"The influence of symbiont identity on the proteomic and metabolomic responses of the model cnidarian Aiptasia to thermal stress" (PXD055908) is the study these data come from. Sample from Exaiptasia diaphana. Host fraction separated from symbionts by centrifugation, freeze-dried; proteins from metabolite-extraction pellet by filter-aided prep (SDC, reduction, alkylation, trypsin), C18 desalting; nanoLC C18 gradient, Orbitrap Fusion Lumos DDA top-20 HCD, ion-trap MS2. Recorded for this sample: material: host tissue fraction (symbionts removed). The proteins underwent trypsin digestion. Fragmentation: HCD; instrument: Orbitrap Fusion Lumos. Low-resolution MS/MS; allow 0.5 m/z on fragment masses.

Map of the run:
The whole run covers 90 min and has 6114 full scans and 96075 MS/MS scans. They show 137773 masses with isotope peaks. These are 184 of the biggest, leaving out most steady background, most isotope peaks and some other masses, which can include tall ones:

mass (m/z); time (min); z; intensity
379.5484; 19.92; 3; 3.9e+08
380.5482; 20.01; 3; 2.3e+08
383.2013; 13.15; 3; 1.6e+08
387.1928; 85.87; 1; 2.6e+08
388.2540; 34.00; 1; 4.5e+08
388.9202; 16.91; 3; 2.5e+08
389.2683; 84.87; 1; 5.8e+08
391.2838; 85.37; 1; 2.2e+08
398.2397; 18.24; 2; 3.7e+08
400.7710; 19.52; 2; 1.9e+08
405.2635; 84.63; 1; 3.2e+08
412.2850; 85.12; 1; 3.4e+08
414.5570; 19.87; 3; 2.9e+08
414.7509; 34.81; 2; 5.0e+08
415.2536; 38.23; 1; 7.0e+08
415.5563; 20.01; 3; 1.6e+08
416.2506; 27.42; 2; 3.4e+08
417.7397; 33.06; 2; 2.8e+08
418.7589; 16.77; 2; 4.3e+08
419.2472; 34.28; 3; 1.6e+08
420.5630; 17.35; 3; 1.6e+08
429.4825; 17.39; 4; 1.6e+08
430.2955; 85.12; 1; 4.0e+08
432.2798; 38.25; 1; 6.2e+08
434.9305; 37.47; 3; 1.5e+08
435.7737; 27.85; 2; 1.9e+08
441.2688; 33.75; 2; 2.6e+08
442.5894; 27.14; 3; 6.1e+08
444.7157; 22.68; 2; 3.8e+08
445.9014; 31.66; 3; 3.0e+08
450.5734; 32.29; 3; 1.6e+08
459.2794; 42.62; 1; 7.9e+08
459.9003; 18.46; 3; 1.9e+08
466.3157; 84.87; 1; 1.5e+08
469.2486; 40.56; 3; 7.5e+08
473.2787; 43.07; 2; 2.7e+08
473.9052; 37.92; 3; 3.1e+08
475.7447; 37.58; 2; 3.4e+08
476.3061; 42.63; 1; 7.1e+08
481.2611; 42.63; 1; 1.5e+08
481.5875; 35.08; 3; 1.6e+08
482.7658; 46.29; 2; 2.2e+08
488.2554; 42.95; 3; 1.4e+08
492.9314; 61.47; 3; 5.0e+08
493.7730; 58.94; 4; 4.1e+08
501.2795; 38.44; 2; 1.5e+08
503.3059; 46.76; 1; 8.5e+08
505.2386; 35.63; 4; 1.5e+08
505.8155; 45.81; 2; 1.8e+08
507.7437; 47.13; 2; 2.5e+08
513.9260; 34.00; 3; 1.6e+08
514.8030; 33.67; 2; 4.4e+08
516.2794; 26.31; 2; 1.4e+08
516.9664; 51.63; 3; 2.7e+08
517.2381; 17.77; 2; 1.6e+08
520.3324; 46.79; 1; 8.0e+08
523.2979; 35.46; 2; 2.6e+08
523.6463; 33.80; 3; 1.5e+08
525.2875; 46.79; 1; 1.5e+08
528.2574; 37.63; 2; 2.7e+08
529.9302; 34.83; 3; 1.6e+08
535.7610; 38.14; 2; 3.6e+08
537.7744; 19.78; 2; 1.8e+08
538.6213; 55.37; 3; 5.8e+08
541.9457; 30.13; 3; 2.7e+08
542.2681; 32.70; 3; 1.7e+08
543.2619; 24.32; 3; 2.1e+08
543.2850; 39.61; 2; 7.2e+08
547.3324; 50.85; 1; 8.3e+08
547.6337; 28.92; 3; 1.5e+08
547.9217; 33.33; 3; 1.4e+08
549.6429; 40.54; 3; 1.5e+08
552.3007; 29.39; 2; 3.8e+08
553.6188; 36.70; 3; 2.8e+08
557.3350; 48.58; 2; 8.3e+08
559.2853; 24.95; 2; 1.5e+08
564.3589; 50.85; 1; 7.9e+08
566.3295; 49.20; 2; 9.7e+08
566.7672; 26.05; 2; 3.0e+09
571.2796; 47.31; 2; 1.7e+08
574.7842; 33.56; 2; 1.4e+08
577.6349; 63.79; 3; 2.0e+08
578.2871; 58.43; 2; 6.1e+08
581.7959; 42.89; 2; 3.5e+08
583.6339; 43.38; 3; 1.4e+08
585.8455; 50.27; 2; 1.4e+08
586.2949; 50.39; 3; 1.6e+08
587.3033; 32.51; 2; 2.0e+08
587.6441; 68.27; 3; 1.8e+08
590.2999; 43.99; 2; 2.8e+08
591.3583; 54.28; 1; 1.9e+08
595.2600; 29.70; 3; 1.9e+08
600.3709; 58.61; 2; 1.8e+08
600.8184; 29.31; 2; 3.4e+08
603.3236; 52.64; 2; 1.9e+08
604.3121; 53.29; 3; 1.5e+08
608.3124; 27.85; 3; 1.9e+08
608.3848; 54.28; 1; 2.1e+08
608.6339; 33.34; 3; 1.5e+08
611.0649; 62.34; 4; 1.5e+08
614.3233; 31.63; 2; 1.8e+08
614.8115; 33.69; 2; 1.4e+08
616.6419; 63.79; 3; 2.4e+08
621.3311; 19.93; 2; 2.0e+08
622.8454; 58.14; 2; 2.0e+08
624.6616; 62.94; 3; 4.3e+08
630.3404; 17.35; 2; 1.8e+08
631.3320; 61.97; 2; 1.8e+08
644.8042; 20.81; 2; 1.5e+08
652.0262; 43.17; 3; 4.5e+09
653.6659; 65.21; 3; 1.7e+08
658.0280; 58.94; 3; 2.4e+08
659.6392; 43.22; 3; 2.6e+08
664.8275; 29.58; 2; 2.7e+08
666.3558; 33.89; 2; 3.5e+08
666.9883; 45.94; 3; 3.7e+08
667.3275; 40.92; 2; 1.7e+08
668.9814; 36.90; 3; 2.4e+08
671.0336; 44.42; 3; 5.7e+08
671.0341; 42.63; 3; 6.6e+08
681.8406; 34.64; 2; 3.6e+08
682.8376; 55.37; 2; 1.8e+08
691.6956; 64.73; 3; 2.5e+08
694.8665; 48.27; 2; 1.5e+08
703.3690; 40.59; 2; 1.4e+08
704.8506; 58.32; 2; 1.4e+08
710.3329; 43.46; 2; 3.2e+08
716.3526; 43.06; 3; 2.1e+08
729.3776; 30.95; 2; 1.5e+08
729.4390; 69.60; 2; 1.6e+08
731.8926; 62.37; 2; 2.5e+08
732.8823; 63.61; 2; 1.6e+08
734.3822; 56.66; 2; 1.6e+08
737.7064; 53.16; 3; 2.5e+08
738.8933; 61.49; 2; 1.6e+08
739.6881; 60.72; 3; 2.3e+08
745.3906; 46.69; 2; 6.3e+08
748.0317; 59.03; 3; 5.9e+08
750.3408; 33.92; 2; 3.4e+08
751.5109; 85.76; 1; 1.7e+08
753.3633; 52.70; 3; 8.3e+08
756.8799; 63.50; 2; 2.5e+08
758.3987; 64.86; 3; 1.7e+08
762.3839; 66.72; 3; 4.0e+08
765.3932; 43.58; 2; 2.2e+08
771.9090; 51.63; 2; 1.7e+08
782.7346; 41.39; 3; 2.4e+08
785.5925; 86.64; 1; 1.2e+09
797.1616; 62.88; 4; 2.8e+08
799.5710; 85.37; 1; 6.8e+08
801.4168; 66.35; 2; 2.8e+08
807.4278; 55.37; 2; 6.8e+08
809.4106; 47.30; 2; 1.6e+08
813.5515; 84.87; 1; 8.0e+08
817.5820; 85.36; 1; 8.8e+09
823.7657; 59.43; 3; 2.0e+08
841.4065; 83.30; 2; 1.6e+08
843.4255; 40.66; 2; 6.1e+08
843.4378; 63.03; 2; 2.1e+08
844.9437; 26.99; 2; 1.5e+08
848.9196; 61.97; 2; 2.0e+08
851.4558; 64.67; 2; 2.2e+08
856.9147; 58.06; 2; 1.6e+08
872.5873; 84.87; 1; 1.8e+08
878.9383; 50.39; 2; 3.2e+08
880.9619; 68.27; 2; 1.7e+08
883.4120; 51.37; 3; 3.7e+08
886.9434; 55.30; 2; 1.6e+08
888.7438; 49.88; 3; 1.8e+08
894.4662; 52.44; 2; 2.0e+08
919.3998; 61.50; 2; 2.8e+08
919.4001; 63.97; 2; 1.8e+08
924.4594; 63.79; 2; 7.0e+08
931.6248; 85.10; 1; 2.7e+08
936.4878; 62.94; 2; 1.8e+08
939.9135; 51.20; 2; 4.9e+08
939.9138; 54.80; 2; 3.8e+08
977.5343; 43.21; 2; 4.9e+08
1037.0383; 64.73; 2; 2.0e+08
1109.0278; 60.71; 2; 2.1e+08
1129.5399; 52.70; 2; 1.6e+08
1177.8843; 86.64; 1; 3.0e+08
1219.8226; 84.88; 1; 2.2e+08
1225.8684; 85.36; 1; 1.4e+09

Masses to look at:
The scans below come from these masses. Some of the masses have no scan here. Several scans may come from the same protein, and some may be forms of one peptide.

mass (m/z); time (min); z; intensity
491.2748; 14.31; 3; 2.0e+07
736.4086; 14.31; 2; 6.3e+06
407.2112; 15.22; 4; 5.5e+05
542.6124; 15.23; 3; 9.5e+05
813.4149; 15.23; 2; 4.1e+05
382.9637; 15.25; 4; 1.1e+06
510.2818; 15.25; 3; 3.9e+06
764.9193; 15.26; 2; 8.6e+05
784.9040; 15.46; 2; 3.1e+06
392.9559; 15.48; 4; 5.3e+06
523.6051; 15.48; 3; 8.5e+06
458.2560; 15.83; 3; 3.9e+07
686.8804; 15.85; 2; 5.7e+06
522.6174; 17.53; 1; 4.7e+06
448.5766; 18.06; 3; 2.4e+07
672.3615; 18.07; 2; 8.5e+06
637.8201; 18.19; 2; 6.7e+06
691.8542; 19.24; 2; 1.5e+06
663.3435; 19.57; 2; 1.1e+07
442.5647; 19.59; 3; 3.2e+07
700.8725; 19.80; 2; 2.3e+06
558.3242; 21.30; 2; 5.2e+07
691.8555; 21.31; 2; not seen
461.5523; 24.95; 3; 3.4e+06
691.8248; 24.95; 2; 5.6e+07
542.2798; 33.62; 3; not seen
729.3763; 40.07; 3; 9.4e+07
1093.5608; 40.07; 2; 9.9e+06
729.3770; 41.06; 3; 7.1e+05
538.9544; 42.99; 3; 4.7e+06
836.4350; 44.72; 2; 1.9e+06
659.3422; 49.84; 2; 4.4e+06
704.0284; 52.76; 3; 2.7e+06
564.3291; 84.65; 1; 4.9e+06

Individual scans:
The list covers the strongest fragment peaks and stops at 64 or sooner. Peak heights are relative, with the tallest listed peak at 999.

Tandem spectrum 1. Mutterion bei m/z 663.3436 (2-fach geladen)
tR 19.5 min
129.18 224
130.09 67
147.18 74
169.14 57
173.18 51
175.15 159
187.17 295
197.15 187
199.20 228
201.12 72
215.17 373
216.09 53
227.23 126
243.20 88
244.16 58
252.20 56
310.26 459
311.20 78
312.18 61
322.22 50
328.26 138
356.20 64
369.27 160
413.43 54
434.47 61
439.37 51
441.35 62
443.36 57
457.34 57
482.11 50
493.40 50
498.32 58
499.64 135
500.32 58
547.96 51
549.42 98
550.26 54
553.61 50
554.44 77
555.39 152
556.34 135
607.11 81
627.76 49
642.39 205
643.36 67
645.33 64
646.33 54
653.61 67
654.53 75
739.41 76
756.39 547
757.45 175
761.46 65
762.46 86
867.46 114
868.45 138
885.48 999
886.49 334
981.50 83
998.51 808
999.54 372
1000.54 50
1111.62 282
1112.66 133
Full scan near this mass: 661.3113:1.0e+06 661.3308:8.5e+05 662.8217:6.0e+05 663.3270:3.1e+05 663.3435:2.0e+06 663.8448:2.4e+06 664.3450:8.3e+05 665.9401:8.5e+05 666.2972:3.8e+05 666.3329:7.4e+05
Interpretation: LTIIENSGEGHR (prob. 99%)
Peaks accounted for:
y1 175.15
y3 369.27
y4 498.32
y5 555.39
y6 642.39
y7 756.39
y8 885.48
y8++ 443.36
y9 998.51
y9++ 499.64
y10 1111.62
y11++ 607.11
b2 215.17
b3 328.26
b4 441.35
y7-NH3 739.41
y8-H2O 867.46
y8-NH3 868.45
y9-NH3 981.50
b2-H2O 197.15
b3-H2O 310.26
a2 187.17
a4 413.43
precursor-H2O++ 654.53
y6 iso1 643.36
y7 iso1 757.45
y8 iso1 886.49
y9 iso1 999.54
y10 iso1 1112.66

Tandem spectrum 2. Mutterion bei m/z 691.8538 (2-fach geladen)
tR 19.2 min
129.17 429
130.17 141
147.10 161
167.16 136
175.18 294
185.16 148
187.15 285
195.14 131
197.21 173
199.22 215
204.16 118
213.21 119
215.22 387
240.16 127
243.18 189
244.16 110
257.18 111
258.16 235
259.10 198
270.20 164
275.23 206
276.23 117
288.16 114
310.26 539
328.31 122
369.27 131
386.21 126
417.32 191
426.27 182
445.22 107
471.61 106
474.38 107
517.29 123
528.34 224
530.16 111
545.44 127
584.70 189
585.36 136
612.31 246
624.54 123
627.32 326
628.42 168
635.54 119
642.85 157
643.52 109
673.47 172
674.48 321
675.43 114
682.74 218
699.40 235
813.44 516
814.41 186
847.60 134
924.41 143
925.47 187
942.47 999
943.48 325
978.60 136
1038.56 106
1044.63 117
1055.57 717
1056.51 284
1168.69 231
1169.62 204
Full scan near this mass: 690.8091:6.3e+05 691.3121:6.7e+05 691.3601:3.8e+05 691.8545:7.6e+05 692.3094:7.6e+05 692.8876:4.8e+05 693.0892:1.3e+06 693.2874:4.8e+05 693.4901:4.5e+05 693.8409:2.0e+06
Relative to scan 1, the neutral mass is about 57.02 Da heavier. The peaks in common include scan 1's b2, b3 and y1. Shifted by that mass: that scan's y3 to 426.27, y5 to 612.31, y6 to 699.40, y7 to 813.44, y8 to 942.47.
Interpretation: LTIIENSGEGH[Carbamidomethyl]R (prob. 70%)
Peaks accounted for:
y1 175.18
y2 369.27
y3 426.27
y5 612.31
y6 699.40
y7 813.44
y8 942.47
y9 1055.57
y9++ 528.34
y10 1168.69
y11++ 635.54
b2 215.22
b3 328.31
y8-NH3 925.47
y9-NH3 1038.56
b2-H2O 197.21
b3-H2O 310.26
a2 187.15
y7 iso1 814.41
y8 iso1 943.48
y9 iso1 1056.51
y10 iso1 1169.62

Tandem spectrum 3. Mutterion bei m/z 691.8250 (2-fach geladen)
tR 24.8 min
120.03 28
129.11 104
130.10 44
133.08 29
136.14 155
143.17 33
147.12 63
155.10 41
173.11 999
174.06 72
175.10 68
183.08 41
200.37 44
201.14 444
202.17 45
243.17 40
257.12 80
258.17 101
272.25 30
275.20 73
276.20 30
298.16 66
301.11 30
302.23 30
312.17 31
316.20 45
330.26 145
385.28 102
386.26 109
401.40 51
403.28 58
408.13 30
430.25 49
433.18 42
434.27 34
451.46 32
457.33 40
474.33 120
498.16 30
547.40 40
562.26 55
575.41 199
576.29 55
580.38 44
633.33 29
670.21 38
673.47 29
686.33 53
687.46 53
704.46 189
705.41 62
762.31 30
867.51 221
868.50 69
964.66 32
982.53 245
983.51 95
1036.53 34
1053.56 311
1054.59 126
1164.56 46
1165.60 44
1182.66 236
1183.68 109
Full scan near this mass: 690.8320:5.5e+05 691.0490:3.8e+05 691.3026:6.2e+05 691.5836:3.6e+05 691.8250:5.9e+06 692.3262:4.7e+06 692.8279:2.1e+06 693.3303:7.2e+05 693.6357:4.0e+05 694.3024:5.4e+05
Interpretation: SLEADYETAQQK (prob. 99%)
Peaks accounted for:
y1 147.12
y2 275.20
y3 403.28
y4 474.33
y5 575.41
y6 704.46
y7 867.51
y8 982.53
y9 1053.56
y10 1182.66
b2 201.14
b3 330.26
b4 401.40
y1-H2O 129.11
y2-NH3 258.17
y3-H2O 385.28
y3-NH3 386.26
y4-NH3 457.33
y6-H2O 686.33
y6-NH3 687.46
y9-NH3 1036.53
y10-H2O 1164.56
b3-H2O 312.17
a2 173.11
imm(Y) 136.14
y5 iso1 576.29
y6 iso1 705.41
y7 iso1 868.50
y8 iso1 983.51
y9 iso1 1054.59
y10 iso1 1183.68

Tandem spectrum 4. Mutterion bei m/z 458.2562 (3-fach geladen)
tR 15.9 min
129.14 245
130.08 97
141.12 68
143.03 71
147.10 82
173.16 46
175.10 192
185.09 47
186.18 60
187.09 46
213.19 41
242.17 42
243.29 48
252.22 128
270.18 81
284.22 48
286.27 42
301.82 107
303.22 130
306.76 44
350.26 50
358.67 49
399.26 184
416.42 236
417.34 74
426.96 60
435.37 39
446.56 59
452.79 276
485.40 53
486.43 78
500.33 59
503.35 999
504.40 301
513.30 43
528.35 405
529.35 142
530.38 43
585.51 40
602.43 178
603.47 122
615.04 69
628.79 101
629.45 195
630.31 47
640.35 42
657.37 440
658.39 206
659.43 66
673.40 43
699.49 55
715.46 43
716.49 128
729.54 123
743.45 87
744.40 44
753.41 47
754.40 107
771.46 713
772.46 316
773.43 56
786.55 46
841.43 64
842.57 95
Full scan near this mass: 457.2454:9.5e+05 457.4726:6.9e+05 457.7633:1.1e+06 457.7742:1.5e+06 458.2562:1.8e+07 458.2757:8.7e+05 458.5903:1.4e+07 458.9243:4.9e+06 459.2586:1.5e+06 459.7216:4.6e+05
Interpretation: RLEEENVSLKR (prob. 99%)
Peaks accounted for:
y1 175.10
y2 303.22
y3 416.42
y4 503.35
y5 602.43
y5++ 301.82
y6 716.49
y6++ 358.67
b2 270.18
b3 399.26
b4 528.35
b5 657.37
b6 771.46
y2-NH3 286.27
y4-H2O 485.40
y6-NH3 699.49
b5-NH3 640.35
b6-H2O 753.41
b6-NH3 754.40
a1 129.14
a2 242.17
a4 500.33
b2-H2O or y4++ 252.22
y3 iso1 417.34
y4 iso1 504.40
b4 iso1 529.35
b5 iso1 658.39
b6 iso1 772.46

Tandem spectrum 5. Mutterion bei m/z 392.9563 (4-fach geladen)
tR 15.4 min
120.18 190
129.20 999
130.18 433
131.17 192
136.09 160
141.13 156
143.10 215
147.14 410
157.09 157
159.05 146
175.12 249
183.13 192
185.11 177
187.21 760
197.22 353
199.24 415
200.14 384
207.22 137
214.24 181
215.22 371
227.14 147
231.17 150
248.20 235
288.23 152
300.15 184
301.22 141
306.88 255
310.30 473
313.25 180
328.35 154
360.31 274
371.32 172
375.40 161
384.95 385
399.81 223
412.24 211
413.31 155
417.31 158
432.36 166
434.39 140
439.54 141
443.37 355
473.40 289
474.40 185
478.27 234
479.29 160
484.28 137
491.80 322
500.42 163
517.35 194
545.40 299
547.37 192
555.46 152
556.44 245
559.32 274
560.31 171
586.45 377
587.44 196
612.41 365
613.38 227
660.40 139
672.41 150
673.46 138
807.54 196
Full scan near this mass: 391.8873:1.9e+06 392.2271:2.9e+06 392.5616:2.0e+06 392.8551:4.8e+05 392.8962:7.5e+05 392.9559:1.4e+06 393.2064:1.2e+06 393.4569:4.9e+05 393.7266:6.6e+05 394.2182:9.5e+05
Against scan 1, the neutral mass is about 243.12 Da heavier. Shared peaks include that scan's b2 and b3. Shifted by that mass: that scan's y3 to 612.41 (y5 here).
Interpretation: LTIIENSGEGHRDK (prob. 99%)
Peaks accounted for:
y1 147.14
y4 555.46
y5 612.41
y7++ 399.81
y8++ 443.37
y9++ 500.42
b2 215.22
b3 328.35
y1-H2O 129.20
b2-H2O 197.22
b3-H2O 310.30
a2 187.21

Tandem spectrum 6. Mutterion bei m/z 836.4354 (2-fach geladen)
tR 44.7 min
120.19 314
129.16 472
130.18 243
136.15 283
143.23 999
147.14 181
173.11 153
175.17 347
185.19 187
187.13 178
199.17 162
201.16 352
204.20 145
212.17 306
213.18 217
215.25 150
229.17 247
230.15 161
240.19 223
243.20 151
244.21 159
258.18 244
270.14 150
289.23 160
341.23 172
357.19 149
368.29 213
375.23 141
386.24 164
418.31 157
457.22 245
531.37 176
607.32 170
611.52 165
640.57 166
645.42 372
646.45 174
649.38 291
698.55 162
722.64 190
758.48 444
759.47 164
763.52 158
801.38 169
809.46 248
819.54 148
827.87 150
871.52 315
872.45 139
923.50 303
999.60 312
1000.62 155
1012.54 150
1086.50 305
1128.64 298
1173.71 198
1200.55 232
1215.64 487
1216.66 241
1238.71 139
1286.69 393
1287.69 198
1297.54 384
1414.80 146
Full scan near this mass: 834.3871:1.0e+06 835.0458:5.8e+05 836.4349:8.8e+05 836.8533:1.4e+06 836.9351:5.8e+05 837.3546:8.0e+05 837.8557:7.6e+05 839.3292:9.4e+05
Interpretation: [Carbamidomethyl]-LSQASEQIINLENR (prob. 65%)
Peaks accounted for:
y1 175.17
y2 289.23
y3 418.31
y4 531.37
y5 645.42
y6 758.48
y7 871.52
y8 999.60
y9 1128.64
y10 1215.64
y11 1286.69
y12 1414.80
b2 258.18
b3 386.24
b4 457.22
b7 801.38
b2-H2O 240.19
b3-H2O 368.29
a1 143.23
y5 iso1 646.45
y6 iso1 759.47
y7 iso1 872.45
y8 iso1 1000.62
y10 iso1 1216.66
y11 iso1 1287.69

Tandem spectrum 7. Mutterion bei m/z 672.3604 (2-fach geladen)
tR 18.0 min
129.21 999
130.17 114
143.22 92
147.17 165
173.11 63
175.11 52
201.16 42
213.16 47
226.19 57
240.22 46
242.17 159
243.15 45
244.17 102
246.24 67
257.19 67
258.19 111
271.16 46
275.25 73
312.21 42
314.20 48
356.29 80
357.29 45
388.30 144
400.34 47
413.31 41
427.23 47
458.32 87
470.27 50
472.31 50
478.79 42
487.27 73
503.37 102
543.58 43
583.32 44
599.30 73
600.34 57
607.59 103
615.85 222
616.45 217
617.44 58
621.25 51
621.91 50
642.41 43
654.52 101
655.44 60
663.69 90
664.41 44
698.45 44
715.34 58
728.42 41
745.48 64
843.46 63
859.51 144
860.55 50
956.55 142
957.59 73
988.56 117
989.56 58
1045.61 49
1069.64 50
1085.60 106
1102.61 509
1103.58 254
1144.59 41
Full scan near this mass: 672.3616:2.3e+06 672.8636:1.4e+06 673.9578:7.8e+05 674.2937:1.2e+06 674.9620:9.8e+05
Interpretation: IKNENELDLQK (prob. 99%)
Peaks accounted for:
y1 147.17
y2 275.25
y3 388.30
y4 503.37
y5 616.45
y6 745.48
y7 859.51
y8 988.56
y9 1102.61
y10++ 615.85
b2 242.17
b3 356.29
b8 956.55
b9 1069.64
y1-H2O 129.21
y2-H2O 257.19
y2-NH3 258.19
y9-NH3 1085.60
precursor-H2O++ 663.69
y5 iso1 617.44
y7 iso1 860.55
b8 iso1 957.59
y8 iso1 989.56
y9 iso1 1103.58

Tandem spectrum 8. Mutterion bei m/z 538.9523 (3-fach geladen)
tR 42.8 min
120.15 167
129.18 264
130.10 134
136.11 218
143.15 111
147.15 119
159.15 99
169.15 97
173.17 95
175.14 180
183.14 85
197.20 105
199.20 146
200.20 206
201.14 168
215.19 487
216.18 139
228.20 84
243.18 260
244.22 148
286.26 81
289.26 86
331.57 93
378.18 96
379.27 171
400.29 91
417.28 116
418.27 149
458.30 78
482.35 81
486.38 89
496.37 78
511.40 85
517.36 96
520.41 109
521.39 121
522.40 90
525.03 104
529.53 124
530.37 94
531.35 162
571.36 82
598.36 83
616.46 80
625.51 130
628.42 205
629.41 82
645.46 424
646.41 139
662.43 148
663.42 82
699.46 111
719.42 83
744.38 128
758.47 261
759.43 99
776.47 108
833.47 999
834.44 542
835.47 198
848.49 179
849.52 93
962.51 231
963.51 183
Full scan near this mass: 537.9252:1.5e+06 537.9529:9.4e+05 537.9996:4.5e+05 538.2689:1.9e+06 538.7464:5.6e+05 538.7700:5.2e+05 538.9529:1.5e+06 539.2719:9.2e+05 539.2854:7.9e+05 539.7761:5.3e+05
Interpretation: LSQASEQIINLENR (prob. 99%)
Peaks accounted for:
y1 175.14
y2 289.26
y3 418.27
y4 531.35
y5 645.46
y6 758.47
b4 400.29
b6 616.46
b7 744.38
b2-H2O 183.14
b6-H2O 598.36
a2 173.17
y5 iso1 646.41
y6 iso1 759.43

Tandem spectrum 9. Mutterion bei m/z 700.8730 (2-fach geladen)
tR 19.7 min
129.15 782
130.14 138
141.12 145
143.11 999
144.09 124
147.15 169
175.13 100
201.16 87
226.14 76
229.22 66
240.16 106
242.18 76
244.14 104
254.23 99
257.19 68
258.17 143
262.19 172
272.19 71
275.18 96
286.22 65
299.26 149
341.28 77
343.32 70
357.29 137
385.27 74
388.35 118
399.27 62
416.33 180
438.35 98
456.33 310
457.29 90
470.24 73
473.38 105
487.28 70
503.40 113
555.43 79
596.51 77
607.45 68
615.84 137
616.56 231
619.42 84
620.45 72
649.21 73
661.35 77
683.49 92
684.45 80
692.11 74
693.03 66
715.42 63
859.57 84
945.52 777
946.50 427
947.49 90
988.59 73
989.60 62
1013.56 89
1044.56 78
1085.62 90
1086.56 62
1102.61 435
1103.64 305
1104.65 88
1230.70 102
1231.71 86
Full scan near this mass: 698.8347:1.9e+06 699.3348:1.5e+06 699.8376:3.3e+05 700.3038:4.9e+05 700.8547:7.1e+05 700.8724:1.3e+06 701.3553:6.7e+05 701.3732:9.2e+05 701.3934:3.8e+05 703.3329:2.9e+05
Compared with scan 7, the neutral mass is about 57.03 Da heavier. Shared peaks include that scan's y2, y3, y4, y5, y7, y8, y9 and y10++. Shifted by that mass: scan 7's b2 to 299.26, b8 to 1013.56.
Interpretation: [Carbamidomethyl]-IKNENELDLQK (prob. 85%)
Peaks accounted for:
y1 147.15
y2 275.18
y3 388.35
y4 503.40
y5 616.56
y7 859.57
y8 988.59
y9 1102.61
y10 1230.70
y10++ 615.84
b2 299.26
b8 1013.56
y1-H2O 129.15
y2-H2O 257.19
y2-NH3 258.17
y9-NH3 1085.62
a1 143.11
a3 385.27
precursor-H2O++ 692.11
y9-NH3 iso1 1086.56
y9 iso1 1103.64
y10 iso1 1231.71

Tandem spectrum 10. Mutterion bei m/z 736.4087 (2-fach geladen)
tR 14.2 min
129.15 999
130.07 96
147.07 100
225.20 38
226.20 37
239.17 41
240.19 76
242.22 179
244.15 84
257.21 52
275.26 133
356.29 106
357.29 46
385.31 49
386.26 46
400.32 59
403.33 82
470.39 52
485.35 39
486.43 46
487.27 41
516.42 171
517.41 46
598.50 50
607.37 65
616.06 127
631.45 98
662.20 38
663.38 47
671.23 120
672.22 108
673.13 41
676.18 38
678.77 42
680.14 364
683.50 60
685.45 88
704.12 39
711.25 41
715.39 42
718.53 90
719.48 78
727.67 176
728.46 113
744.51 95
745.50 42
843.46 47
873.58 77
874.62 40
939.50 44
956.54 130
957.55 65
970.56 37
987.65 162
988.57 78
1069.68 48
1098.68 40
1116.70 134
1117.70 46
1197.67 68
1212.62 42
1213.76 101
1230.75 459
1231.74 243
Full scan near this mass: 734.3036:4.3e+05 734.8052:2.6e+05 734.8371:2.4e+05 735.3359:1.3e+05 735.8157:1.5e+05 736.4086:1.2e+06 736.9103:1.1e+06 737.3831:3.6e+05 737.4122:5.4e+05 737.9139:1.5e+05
Relative to scan 7, this peptide measures about 128.10 Da heavier. The peaks in common include scan 7's b2, b3, b8, b9 and y1. Shifted by that mass: scan 7's y2 to 403.33 (y3 here), y3 to 516.42 (y4 here), y4 to 631.45 (y5 here), y5 to 744.51 (y6 here), y6 to 873.58 (y7 here).
Interpretation: IKNENELDLQKK (prob. 99%)
Peaks accounted for:
y1 147.07
y2 275.26
y3 403.33
y4 516.42
y5 631.45
y6 744.51
y7 873.58
y8 987.65
y9 1116.70
y10 1230.75
y10++ 616.06
y11++ 680.14
b2 242.22
b3 356.29
b4 485.35
b8 956.54
b9 1069.68
b10 1197.67
y1-H2O 129.15
y2-H2O 257.21
y3-H2O 385.31
y8-NH3 970.56
y9-H2O 1098.68
y10-H2O 1212.62
y10-NH3 1213.76
b2-NH3 225.20
b8-NH3 939.50
precursor-H2O++ 727.67
y4 iso1 517.41
y6 iso1 745.50
y7 iso1 874.62
b8 iso1 957.55
y8 iso1 988.57
y9 iso1 1117.70
y10 iso1 1231.74

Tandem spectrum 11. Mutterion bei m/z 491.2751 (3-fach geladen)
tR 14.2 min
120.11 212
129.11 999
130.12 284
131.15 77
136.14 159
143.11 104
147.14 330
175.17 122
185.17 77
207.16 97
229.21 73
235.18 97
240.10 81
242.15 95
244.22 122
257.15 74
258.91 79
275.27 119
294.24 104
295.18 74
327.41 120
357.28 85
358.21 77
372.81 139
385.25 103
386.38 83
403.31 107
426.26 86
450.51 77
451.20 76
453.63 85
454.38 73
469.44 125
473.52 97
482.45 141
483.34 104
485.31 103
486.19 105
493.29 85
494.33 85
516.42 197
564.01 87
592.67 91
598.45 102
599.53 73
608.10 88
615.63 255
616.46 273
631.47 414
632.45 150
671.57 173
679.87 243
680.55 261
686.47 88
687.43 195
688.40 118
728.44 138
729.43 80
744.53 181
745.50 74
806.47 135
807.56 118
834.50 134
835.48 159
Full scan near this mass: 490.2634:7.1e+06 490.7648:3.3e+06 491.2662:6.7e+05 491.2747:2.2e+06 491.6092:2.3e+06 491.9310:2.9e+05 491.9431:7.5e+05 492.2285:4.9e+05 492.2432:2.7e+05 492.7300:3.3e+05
The same neutral mass as scan 10, in a different charge state and at about the same time. Recurring here: scan 10's b4, y1, y2, y3, y4, y5, y6 and y11++.
Interpretation: IKNENELDLQKK (prob. 99%)
Peaks accounted for:
y1 147.14
y2 275.27
y3 403.31
y4 516.42
y4++ 258.91
y5 631.47
y6 744.53
y6++ 372.81
y8++ 494.33
y11++ 679.87
b2 242.15
b4 485.31
b6 728.44
y1-H2O 129.11
y5 iso1 632.45
b6 iso1 729.43
y6 iso1 745.50

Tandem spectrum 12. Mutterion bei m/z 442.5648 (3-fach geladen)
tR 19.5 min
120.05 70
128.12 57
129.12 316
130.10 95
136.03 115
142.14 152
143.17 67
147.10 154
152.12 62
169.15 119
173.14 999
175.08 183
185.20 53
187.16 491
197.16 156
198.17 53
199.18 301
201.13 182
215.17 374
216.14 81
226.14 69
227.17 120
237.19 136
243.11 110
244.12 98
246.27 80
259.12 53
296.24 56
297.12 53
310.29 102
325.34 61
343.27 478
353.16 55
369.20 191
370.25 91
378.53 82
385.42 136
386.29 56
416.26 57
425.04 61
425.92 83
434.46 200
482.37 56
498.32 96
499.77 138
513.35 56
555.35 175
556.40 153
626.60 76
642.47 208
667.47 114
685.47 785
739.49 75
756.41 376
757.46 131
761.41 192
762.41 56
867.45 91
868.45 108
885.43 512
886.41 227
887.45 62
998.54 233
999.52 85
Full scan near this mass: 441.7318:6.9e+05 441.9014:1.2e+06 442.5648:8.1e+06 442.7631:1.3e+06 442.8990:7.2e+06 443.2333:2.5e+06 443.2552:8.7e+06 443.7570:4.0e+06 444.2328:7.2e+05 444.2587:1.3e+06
Same neutral mass as scan 1, at another charge and at about the same time. The peaks in common include scan 1's y3, y4, y5, y6, y7, y8, y9 and y9++.
Interpretation: LTIIENSGEGHR (prob. 99%)
Peaks accounted for:
y1 175.08
y3 369.20
y3++ 185.20
y4 498.32
y5 555.35
y6 642.47
y7 756.41
y8 885.43
y9 998.54
y9++ 499.77
b2 215.17
y8-H2O 867.45
y8-NH3 868.45
b2-H2O 197.16
b3-H2O 310.29
b6-NH3 667.47
a2 187.16
y7 iso1 757.46
y8 iso1 886.41
y9 iso1 999.52

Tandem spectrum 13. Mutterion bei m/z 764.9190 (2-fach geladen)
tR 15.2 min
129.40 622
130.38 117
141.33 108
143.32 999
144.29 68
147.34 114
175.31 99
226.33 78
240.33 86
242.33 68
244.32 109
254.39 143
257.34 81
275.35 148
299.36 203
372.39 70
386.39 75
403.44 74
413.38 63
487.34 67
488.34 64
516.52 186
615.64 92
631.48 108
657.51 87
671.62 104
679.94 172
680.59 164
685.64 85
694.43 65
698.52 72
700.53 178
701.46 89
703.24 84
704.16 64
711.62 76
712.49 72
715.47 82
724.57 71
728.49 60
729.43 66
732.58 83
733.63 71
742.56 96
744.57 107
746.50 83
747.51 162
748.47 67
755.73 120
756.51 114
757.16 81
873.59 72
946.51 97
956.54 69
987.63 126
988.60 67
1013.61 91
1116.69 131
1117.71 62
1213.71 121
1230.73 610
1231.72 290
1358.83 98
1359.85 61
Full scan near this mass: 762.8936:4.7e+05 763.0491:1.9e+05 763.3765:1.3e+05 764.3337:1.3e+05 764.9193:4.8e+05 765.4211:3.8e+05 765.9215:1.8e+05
Relative to scan 11, this peptide measures about 57.02 Da heavier. Recurring here: scan 11's y1, y2, y3, y4, y5, y6 and y11++. Moved by the same mass: that scan's b2 to 299.36.
Interpretation: [Carbamidomethyl]-IKNENELDLQKK (prob. 85%)
Peaks accounted for:
y1 147.34
y2 275.35
y3 403.44
y4 516.52
y5 631.48
y6 744.57
y7 873.59
y8 987.63
y9 1116.69
y10 1230.73
y11 1358.83
y11++ 679.94
b2 299.36
b3 413.38
b8 1013.61
y2-H2O 257.34
y3-NH3 386.39
y10-NH3 1213.71
a1 143.32
y2-H2O++ or y1-H2O 129.40
y8 iso1 988.60
y9 iso1 1117.71
y10 iso1 1231.72
y11 iso1 1359.85

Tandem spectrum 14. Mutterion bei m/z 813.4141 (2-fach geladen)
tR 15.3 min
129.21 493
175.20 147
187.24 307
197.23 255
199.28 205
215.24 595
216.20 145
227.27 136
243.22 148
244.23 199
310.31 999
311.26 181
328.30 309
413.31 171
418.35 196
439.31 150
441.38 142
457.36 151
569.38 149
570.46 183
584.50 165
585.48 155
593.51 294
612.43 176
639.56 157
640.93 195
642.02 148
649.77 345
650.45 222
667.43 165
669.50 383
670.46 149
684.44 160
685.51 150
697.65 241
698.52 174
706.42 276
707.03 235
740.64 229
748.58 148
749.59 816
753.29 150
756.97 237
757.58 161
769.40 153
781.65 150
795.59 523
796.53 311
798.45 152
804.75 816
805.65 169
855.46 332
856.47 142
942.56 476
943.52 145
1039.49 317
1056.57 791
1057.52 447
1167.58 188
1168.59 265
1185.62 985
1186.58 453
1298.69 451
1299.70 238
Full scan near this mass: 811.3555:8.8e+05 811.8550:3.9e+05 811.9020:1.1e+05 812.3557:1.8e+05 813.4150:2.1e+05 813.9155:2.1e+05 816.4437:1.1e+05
Against scan 5, the neutral mass is about 57.02 Da heavier. Shared peaks include scan 5's b2 and b3. Moved by the same mass: scan 5's y4 to 612.43, y5 to 669.50.
Interpretation: LTIIENSGEGH[Carbamidomethyl]RDK (prob. 85%)
Peaks accounted for:
y3 418.35
y4 612.43
y5 669.50
y6 798.45
y7 855.46
y8 942.56
y9 1056.57
y10 1185.62
y10++ 593.51
y11 1298.69
y11++ 649.77
y12++ 706.42
y13++ 756.97
b2 215.24
b3 328.30
b4 441.38
b5 570.46
b6 684.44
b13++ 740.64
y1-H2O 129.21
y2-H2O 244.23
y9-NH3 1039.49
y10-H2O 1167.58
y10-NH3 1168.59
y10-H2O++ 584.50
b2-H2O 197.23
b3-H2O 310.31
b6-NH3 667.43
a2 187.24
a4 413.31
precursor-H2O++ 804.75
y5 iso1 670.46
y7 iso1 856.47
y8 iso1 943.52
y9 iso1 1057.52
y10 iso1 1186.58
y11 iso1 1299.70

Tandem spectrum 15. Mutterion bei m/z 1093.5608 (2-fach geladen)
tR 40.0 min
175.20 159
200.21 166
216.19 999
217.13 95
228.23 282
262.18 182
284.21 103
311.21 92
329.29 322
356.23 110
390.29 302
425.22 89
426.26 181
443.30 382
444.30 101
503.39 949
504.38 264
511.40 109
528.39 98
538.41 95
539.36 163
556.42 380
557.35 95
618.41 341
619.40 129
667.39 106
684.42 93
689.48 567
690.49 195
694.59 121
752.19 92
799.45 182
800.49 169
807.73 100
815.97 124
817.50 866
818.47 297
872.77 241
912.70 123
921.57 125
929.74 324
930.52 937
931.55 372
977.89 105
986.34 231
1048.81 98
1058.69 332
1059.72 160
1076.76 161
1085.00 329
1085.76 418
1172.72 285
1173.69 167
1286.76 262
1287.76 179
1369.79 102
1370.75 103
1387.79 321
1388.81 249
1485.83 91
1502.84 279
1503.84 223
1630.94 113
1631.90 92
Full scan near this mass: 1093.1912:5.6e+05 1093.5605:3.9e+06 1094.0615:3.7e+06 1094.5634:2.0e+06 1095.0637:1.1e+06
Interpretation: TNINLQDTNNKLQADIQSR (prob. 99%)
Peaks accounted for:
y1 175.20
y2 262.18
y3 390.29
y4 503.39
y5 618.41
y6 689.48
y7 817.50
y8 930.52
y9 1058.69
y10 1172.72
y11 1286.76
y12 1387.79
y12++ 694.59
y13 1502.84
y13++ 752.19
y14 1630.94
y14++ 815.97
y15++ 872.77
y16++ 929.74
y17++ 986.34
b2 216.19
b3 329.29
b4 443.30
b5 556.42
b6 684.42
b7 799.45
b12 1369.79
y12-NH3 1370.75
y13-NH3 1485.83
b3-H2O 311.21
b4-H2O 425.22
b4-NH3 426.26
b5-H2O 538.41
b5-NH3 539.36
b6-NH3 667.39
a5 528.39
precursor-H2O++ 1085.00
b4 iso1 444.30
y4 iso1 504.38
b5 iso1 557.35
y5 iso1 619.40
y6 iso1 690.49
y7 iso1 818.47
y8 iso1 931.55
y9 iso1 1059.72
y10 iso1 1173.69
y11 iso1 1287.76
y12 iso1 1388.81
y13 iso1 1503.84
y14 iso1 1631.90

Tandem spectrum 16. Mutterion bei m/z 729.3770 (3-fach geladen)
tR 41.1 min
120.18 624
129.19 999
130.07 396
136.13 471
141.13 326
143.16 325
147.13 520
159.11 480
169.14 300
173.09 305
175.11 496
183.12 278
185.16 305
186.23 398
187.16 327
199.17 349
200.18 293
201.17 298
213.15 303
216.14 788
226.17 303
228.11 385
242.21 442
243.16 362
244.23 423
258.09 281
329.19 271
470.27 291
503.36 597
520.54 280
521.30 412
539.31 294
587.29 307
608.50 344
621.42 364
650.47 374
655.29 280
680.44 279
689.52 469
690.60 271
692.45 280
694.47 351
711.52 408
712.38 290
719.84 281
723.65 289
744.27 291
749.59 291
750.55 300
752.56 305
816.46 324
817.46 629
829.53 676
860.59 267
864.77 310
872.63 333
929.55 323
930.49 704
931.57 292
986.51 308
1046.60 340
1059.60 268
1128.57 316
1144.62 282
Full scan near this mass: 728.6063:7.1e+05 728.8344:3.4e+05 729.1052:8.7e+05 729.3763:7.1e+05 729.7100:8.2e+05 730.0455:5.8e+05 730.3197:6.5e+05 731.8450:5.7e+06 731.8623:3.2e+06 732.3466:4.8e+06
Same neutral mass as scan 15, at another charge. Shared peaks include scan 15's y4, y6, y7, y8, y12++, y15++, y16++ and y17++.
Interpretation: TNINLQDTNNKLQADIQSR (prob. 99%)
Peaks accounted for:
y1 175.11
y4 503.36
y6 689.52
y7 817.46
y8 930.49
y10++ 587.29
y12++ 694.47
y15++ 872.63
y16++ 929.55
y17++ 986.51
b2 216.14
b3 329.19
b10 1128.57
b13++ 749.59
b5-NH3 539.31
precursor-H2O+++ 723.65
y6 iso1 690.60
y8 iso1 931.57

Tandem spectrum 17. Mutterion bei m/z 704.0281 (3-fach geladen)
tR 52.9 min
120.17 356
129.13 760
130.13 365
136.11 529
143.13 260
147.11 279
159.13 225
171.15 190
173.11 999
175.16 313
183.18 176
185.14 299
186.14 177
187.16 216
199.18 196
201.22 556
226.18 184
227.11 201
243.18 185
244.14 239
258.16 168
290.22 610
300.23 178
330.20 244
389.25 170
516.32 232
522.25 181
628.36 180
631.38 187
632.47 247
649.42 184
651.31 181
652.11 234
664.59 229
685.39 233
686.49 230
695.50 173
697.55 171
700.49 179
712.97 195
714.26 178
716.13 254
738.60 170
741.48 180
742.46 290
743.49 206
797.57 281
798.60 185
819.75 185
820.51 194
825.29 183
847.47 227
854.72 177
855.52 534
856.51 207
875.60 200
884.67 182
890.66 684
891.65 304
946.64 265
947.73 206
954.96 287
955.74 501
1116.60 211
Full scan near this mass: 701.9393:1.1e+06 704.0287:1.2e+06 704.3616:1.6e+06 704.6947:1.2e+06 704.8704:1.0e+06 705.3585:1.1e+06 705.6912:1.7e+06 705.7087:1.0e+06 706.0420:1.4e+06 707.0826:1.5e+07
Interpretation: SLEADYETAQQKIKDLEK as its M+1 isotope (prob. 99%)
Peaks accounted for:
y1 147.11
y3 389.25
y5 632.47
y12++ 716.13
y13++ 797.57
y15++ 890.66
y16++ 954.96
b2 201.22
b3 330.20
b5 516.32
y1-H2O 129.13
y2-H2O 258.16
b2-H2O 183.18
a2 173.11
y11++ or a6 651.31
imm(Y) 136.11

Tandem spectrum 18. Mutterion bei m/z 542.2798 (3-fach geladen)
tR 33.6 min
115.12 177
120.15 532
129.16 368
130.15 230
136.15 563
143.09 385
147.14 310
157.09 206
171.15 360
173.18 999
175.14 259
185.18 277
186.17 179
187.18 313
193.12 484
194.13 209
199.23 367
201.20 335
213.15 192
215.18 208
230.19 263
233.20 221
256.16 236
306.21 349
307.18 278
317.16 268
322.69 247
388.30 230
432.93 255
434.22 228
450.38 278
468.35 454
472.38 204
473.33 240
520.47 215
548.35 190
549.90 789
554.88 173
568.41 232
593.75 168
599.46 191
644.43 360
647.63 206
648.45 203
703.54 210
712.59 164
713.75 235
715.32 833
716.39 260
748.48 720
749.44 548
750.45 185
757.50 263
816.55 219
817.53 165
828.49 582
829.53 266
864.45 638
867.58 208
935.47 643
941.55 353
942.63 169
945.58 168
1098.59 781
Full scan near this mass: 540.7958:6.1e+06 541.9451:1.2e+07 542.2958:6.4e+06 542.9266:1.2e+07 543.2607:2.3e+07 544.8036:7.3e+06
Interpretation: SLEADYETAQQKIK as its M+1 isotope (prob. 99%)
Peaks accounted for:
y1 147.14
y3 388.30
y5 644.43
y5++ 322.69
y6 715.32
y7 816.55
y8 945.58
y8++ 473.33
y12++ 712.59
b2 201.20
y1-H2O 129.16
y12-H2O++ 703.54
a2 173.18
y9++ or b10++ 554.88
imm(Y) 136.15
y6 iso1 716.39

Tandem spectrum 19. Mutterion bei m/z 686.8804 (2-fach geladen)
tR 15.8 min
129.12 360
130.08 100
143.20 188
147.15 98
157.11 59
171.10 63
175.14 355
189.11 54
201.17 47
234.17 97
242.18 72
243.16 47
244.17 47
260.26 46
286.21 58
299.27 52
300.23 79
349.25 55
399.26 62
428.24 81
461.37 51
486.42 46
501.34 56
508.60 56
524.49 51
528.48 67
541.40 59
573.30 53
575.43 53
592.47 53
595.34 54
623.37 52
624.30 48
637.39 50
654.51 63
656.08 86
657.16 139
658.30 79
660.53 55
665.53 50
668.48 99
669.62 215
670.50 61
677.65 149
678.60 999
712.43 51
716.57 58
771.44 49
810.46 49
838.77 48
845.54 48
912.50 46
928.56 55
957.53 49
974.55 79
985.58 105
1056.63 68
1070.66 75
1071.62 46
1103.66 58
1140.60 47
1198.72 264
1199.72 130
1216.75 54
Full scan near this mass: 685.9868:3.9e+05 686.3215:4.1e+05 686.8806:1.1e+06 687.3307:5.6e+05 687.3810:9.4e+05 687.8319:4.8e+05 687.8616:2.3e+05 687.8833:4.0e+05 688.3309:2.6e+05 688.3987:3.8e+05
Same neutral mass as scan 4, at another charge and at about the same time. Shared peaks include scan 4's b4, b5, b6, y1 and y6.
Interpretation: RLEEENVSLKR (prob. 99%)
Peaks accounted for:
y1 175.14
y6 716.57
y7 845.54
y8 974.55
y9 1103.66
y10 1216.75
b4 528.48
b5 657.16
b6 771.44
b9 1070.66
b10 1198.72
y1-H2O 157.11
y2-NH3 286.21
y4-NH3 486.42
a1 129.12
a2 242.18
precursor-H2O++ 677.65
b5 iso1 658.30
b9 iso1 1071.62
b10 iso1 1199.72

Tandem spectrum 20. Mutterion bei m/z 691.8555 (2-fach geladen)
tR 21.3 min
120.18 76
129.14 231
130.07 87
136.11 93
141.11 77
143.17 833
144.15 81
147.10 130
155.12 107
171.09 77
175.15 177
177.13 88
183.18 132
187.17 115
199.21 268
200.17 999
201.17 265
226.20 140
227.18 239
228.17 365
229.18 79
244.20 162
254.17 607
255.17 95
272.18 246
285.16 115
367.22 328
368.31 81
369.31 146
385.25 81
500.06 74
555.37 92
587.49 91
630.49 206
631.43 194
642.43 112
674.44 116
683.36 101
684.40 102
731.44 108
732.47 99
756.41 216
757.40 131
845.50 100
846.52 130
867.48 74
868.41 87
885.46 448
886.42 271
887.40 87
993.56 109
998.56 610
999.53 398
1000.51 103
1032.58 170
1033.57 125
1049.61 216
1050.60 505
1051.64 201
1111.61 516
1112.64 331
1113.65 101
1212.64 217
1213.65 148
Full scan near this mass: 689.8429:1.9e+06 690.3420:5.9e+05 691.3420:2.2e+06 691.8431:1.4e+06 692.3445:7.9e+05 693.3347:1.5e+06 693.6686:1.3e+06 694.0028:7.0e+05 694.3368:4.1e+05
Compared with scan 1, the neutral mass is about 57.02 Da heavier. Shared peaks include that scan's y3, y5, y6, y7, y8, y9, y9++ and y10. Moved by the same mass: scan 1's b2 to 272.18, b3 to 385.25.
Interpretation: [Carbamidomethyl]-LTIIENSGEGHR (prob. 80%)
Peaks accounted for:
y1 175.15
y3 369.31
y5 555.37
y6 642.43
y7 756.41
y8 885.46
y9 998.56
y9++ 500.06
y10 1111.61
y11 1212.64
b1 171.09
b2 272.18
b3 385.25
b2-H2O 254.17
b3-H2O 367.22
a1 143.17
a2 244.20
y8-NH3 or b8-NH3 868.41
b3-H2O iso1 368.31
y7 iso1 757.40
y8 iso1 886.42
y9 iso1 999.53
y10 iso1 1112.64
y11 iso1 1213.65

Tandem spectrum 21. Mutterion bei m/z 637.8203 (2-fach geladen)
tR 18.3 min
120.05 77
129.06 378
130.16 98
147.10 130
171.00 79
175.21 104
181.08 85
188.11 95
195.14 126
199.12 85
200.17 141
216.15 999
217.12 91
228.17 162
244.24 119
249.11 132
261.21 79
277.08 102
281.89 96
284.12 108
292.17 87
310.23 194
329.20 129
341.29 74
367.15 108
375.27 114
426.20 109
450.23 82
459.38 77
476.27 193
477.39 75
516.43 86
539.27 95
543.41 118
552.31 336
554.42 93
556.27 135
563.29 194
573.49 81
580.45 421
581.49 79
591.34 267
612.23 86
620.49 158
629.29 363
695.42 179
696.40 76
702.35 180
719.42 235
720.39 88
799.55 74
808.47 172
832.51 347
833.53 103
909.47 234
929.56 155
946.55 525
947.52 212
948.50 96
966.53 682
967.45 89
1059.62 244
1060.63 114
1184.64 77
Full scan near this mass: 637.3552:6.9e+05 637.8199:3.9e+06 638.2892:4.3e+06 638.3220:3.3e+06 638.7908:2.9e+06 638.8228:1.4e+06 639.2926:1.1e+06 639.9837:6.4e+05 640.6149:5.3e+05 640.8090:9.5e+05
Compared with scan 15, the neutral mass is about 911.48 Da lighter. The peaks in common include scan 15's b2, b3, b5 and b7. Moved by the same mass: scan 15's y9 to 147.10 (y1 here), y10 to 261.21 (y2 here), y11 to 375.27 (y3 here), y12 to 476.27 (y4 here), y13 to 591.34 (y5 here).
Interpretation: TNINLQDTNNK (prob. 99%)
Peaks accounted for:
y1 147.10
y2 261.21
y3 375.27
y4 476.27
y5 591.34
y6 719.42
y7 832.51
y8 946.55
y9 1059.62
b2 216.15
b3 329.20
b5 556.27
b7 799.55
y1-H2O 129.06
y2-NH3 244.24
y4-NH3 459.38
y6-NH3 702.35
b2-NH3 199.12
b4-NH3 426.20
b5-NH3 539.27
a2 188.11
precursor-H2O++ 629.29
y4 iso1 477.39
y6 iso1 720.39
y7 iso1 833.53
y8 iso1 947.52
y9 iso1 1060.63

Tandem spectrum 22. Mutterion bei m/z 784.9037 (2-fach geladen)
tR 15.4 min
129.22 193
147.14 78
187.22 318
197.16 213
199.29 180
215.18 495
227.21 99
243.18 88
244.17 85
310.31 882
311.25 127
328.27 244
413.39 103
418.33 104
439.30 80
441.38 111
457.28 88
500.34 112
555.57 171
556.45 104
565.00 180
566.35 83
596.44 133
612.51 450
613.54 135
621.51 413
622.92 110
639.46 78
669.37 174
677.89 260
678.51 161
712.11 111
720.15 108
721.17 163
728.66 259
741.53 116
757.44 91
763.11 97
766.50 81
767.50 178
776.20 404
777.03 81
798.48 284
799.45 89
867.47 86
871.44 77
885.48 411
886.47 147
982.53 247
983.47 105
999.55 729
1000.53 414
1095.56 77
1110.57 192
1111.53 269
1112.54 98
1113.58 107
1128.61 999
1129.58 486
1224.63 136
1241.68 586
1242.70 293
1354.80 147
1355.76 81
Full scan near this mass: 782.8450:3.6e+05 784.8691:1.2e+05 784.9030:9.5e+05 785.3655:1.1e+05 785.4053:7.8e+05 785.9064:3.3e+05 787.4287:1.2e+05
Same neutral mass as scan 5, at another charge and at about the same time. Shared peaks include that scan's b2, b3, y1, y5 and y9++.
Interpretation: LTIIENSGEGHRDK (prob. 99%)
Peaks accounted for:
y1 147.14
y3 418.33
y5 612.51
y6 741.53
y7 798.48
y8 885.48
y9 999.55
y9++ 500.34
y10 1128.61
y10++ 565.00
y11 1241.68
y11++ 621.51
y12 1354.80
y12++ 677.89
y13++ 728.66
b2 215.18
b3 328.27
b4 441.38
b13++ 712.11
y1-H2O 129.22
y8-H2O 867.47
y9-NH3 982.53
y10-H2O 1110.57
y10-NH3 1111.53
y11-NH3 1224.63
b2-H2O 197.16
b3-H2O 310.31
a2 187.22
a4 413.39
precursor-H2O++ 776.20
y5 iso1 613.54
y7 iso1 799.45
y8 iso1 886.47
y9-NH3 iso1 983.47
y9 iso1 1000.53
y10-NH3 iso1 1112.54
y10 iso1 1129.58
y11 iso1 1242.70
y12 iso1 1355.76

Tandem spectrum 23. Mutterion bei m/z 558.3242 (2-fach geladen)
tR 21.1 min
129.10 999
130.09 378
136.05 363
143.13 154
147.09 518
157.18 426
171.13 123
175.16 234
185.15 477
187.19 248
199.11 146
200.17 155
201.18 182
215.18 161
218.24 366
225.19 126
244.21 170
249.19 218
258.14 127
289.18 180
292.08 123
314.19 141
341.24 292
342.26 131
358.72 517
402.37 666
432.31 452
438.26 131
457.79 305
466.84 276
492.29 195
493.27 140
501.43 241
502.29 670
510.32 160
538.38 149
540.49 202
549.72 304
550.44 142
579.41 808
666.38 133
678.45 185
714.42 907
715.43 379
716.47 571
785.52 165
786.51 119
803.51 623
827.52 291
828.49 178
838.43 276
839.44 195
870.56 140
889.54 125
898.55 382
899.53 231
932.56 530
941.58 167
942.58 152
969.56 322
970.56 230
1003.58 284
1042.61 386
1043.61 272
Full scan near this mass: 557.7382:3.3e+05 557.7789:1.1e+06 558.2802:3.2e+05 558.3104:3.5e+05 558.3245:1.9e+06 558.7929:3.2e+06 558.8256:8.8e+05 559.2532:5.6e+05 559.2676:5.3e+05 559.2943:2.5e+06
Interpretation: RVTELDIAAK (prob. 80%)
Peaks accounted for:
y1 147.09
y2 218.24
y3 289.18
y4 402.37
b6 714.42
b7 827.52
b8 898.55
b9 969.56
y2-H2O 200.17
y2-NH3 201.18
a8 870.56
a1 or y1-H2O 129.10
y9-H2O or a9 941.58
precursor-H2O++ 549.72
b6 iso1 715.43
b7 iso1 828.49
b8 iso1 899.53
b9 iso1 970.56

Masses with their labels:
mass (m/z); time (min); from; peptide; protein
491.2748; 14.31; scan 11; IKNENELDLQKK; Uncharacterized protein (A0A913WWE5)
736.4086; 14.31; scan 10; IKNENELDLQKK; Uncharacterized protein (A0A913WWE5)
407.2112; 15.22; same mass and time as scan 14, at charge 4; LTIIENSGEGH[Carbamidomethyl]RDK; Uncharacterized protein (A0A913WWE5)
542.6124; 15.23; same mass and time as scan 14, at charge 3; LTIIENSGEGH[Carbamidomethyl]RDK; Uncharacterized protein (A0A913WWE5)
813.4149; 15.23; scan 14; LTIIENSGEGH[Carbamidomethyl]RDK; Uncharacterized protein (A0A913WWE5)
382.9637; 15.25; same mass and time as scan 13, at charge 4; [Carbamidomethyl]-IKNENELDLQKK; Uncharacterized protein (A0A913WWE5)
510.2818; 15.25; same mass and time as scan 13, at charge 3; [Carbamidomethyl]-IKNENELDLQKK; Uncharacterized protein (A0A913WWE5)
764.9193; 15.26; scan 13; [Carbamidomethyl]-IKNENELDLQKK; Uncharacterized protein (A0A913WWE5)
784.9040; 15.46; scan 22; LTIIENSGEGHRDK; Uncharacterized protein (A0A913WWE5)
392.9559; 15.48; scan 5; LTIIENSGEGHRDK; Uncharacterized protein (A0A913WWE5)
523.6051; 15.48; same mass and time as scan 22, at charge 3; LTIIENSGEGHRDK; Uncharacterized protein (A0A913WWE5)
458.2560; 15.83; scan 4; RLEEENVSLKR; Uncharacterized protein (A0A913WWE5)
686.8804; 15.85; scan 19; RLEEENVSLKR; Uncharacterized protein (A0A913WWE5)
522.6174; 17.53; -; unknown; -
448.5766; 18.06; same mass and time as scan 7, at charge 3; IKNENELDLQK; Uncharacterized protein (A0A913WWE5)
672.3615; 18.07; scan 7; IKNENELDLQK; Uncharacterized protein (A0A913WWE5)
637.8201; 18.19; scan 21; TNINLQDTNNK; Uncharacterized protein (A0A913WWE5)
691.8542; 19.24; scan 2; LTIIENSGEGH[Carbamidomethyl]R (uncertain); Uncharacterized protein (A0A913WWE5), if the peptide is right
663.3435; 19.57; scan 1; LTIIENSGEGHR; Uncharacterized protein (A0A913WWE5)
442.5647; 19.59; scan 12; LTIIENSGEGHR; Uncharacterized protein (A0A913WWE5)
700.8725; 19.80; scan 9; [Carbamidomethyl]-IKNENELDLQK; Uncharacterized protein (A0A913WWE5)
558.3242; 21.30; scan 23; RVTELDIAAK (uncertain); Uncharacterized protein (A0A913WWE5), if the peptide is right
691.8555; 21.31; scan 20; [Carbamidomethyl]-LTIIENSGEGHR (uncertain); Uncharacterized protein (A0A913WWE5), if the peptide is right
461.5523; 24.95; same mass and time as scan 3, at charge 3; SLEADYETAQQK; Uncharacterized protein (A0A913WWE5)
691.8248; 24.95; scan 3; SLEADYETAQQK; Uncharacterized protein (A0A913WWE5)
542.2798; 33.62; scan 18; SLEADYETAQQKIK as its M+1 isotope; Uncharacterized protein (A0A913WWE5)
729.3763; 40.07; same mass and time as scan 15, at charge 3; TNINLQDTNNKLQADIQSR; Uncharacterized protein (A0A913WWE5)
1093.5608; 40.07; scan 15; TNINLQDTNNKLQADIQSR; Uncharacterized protein (A0A913WWE5)
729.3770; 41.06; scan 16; TNINLQDTNNKLQADIQSR; Uncharacterized protein (A0A913WWE5)
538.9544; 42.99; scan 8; LSQASEQIINLENR; Uncharacterized protein (A0A913WWE5)
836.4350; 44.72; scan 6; [Carbamidomethyl]-LSQASEQIINLENR (uncertain); Uncharacterized protein (A0A913WWE5), if the peptide is right
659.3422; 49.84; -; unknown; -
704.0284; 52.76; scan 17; SLEADYETAQQKIKDLEK as its M+1 isotope; Uncharacterized protein (A0A913WWE5)
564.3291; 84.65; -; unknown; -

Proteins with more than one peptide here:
- Scans 1, 3, 4, 5, 7, 8, 9, 10, 11, 12, 13, 14, 15, 16, 17, 18, 19, 21 and 22: 11 peptides of Uncharacterized protein (A0A913WWE5). These scans cover residues 1537-1554, 1563-1576, 1579-1589, 1600-1625 and 1668-1686 of its 2825 residues. Scans 2, 6, 20 and 23 may belong here too.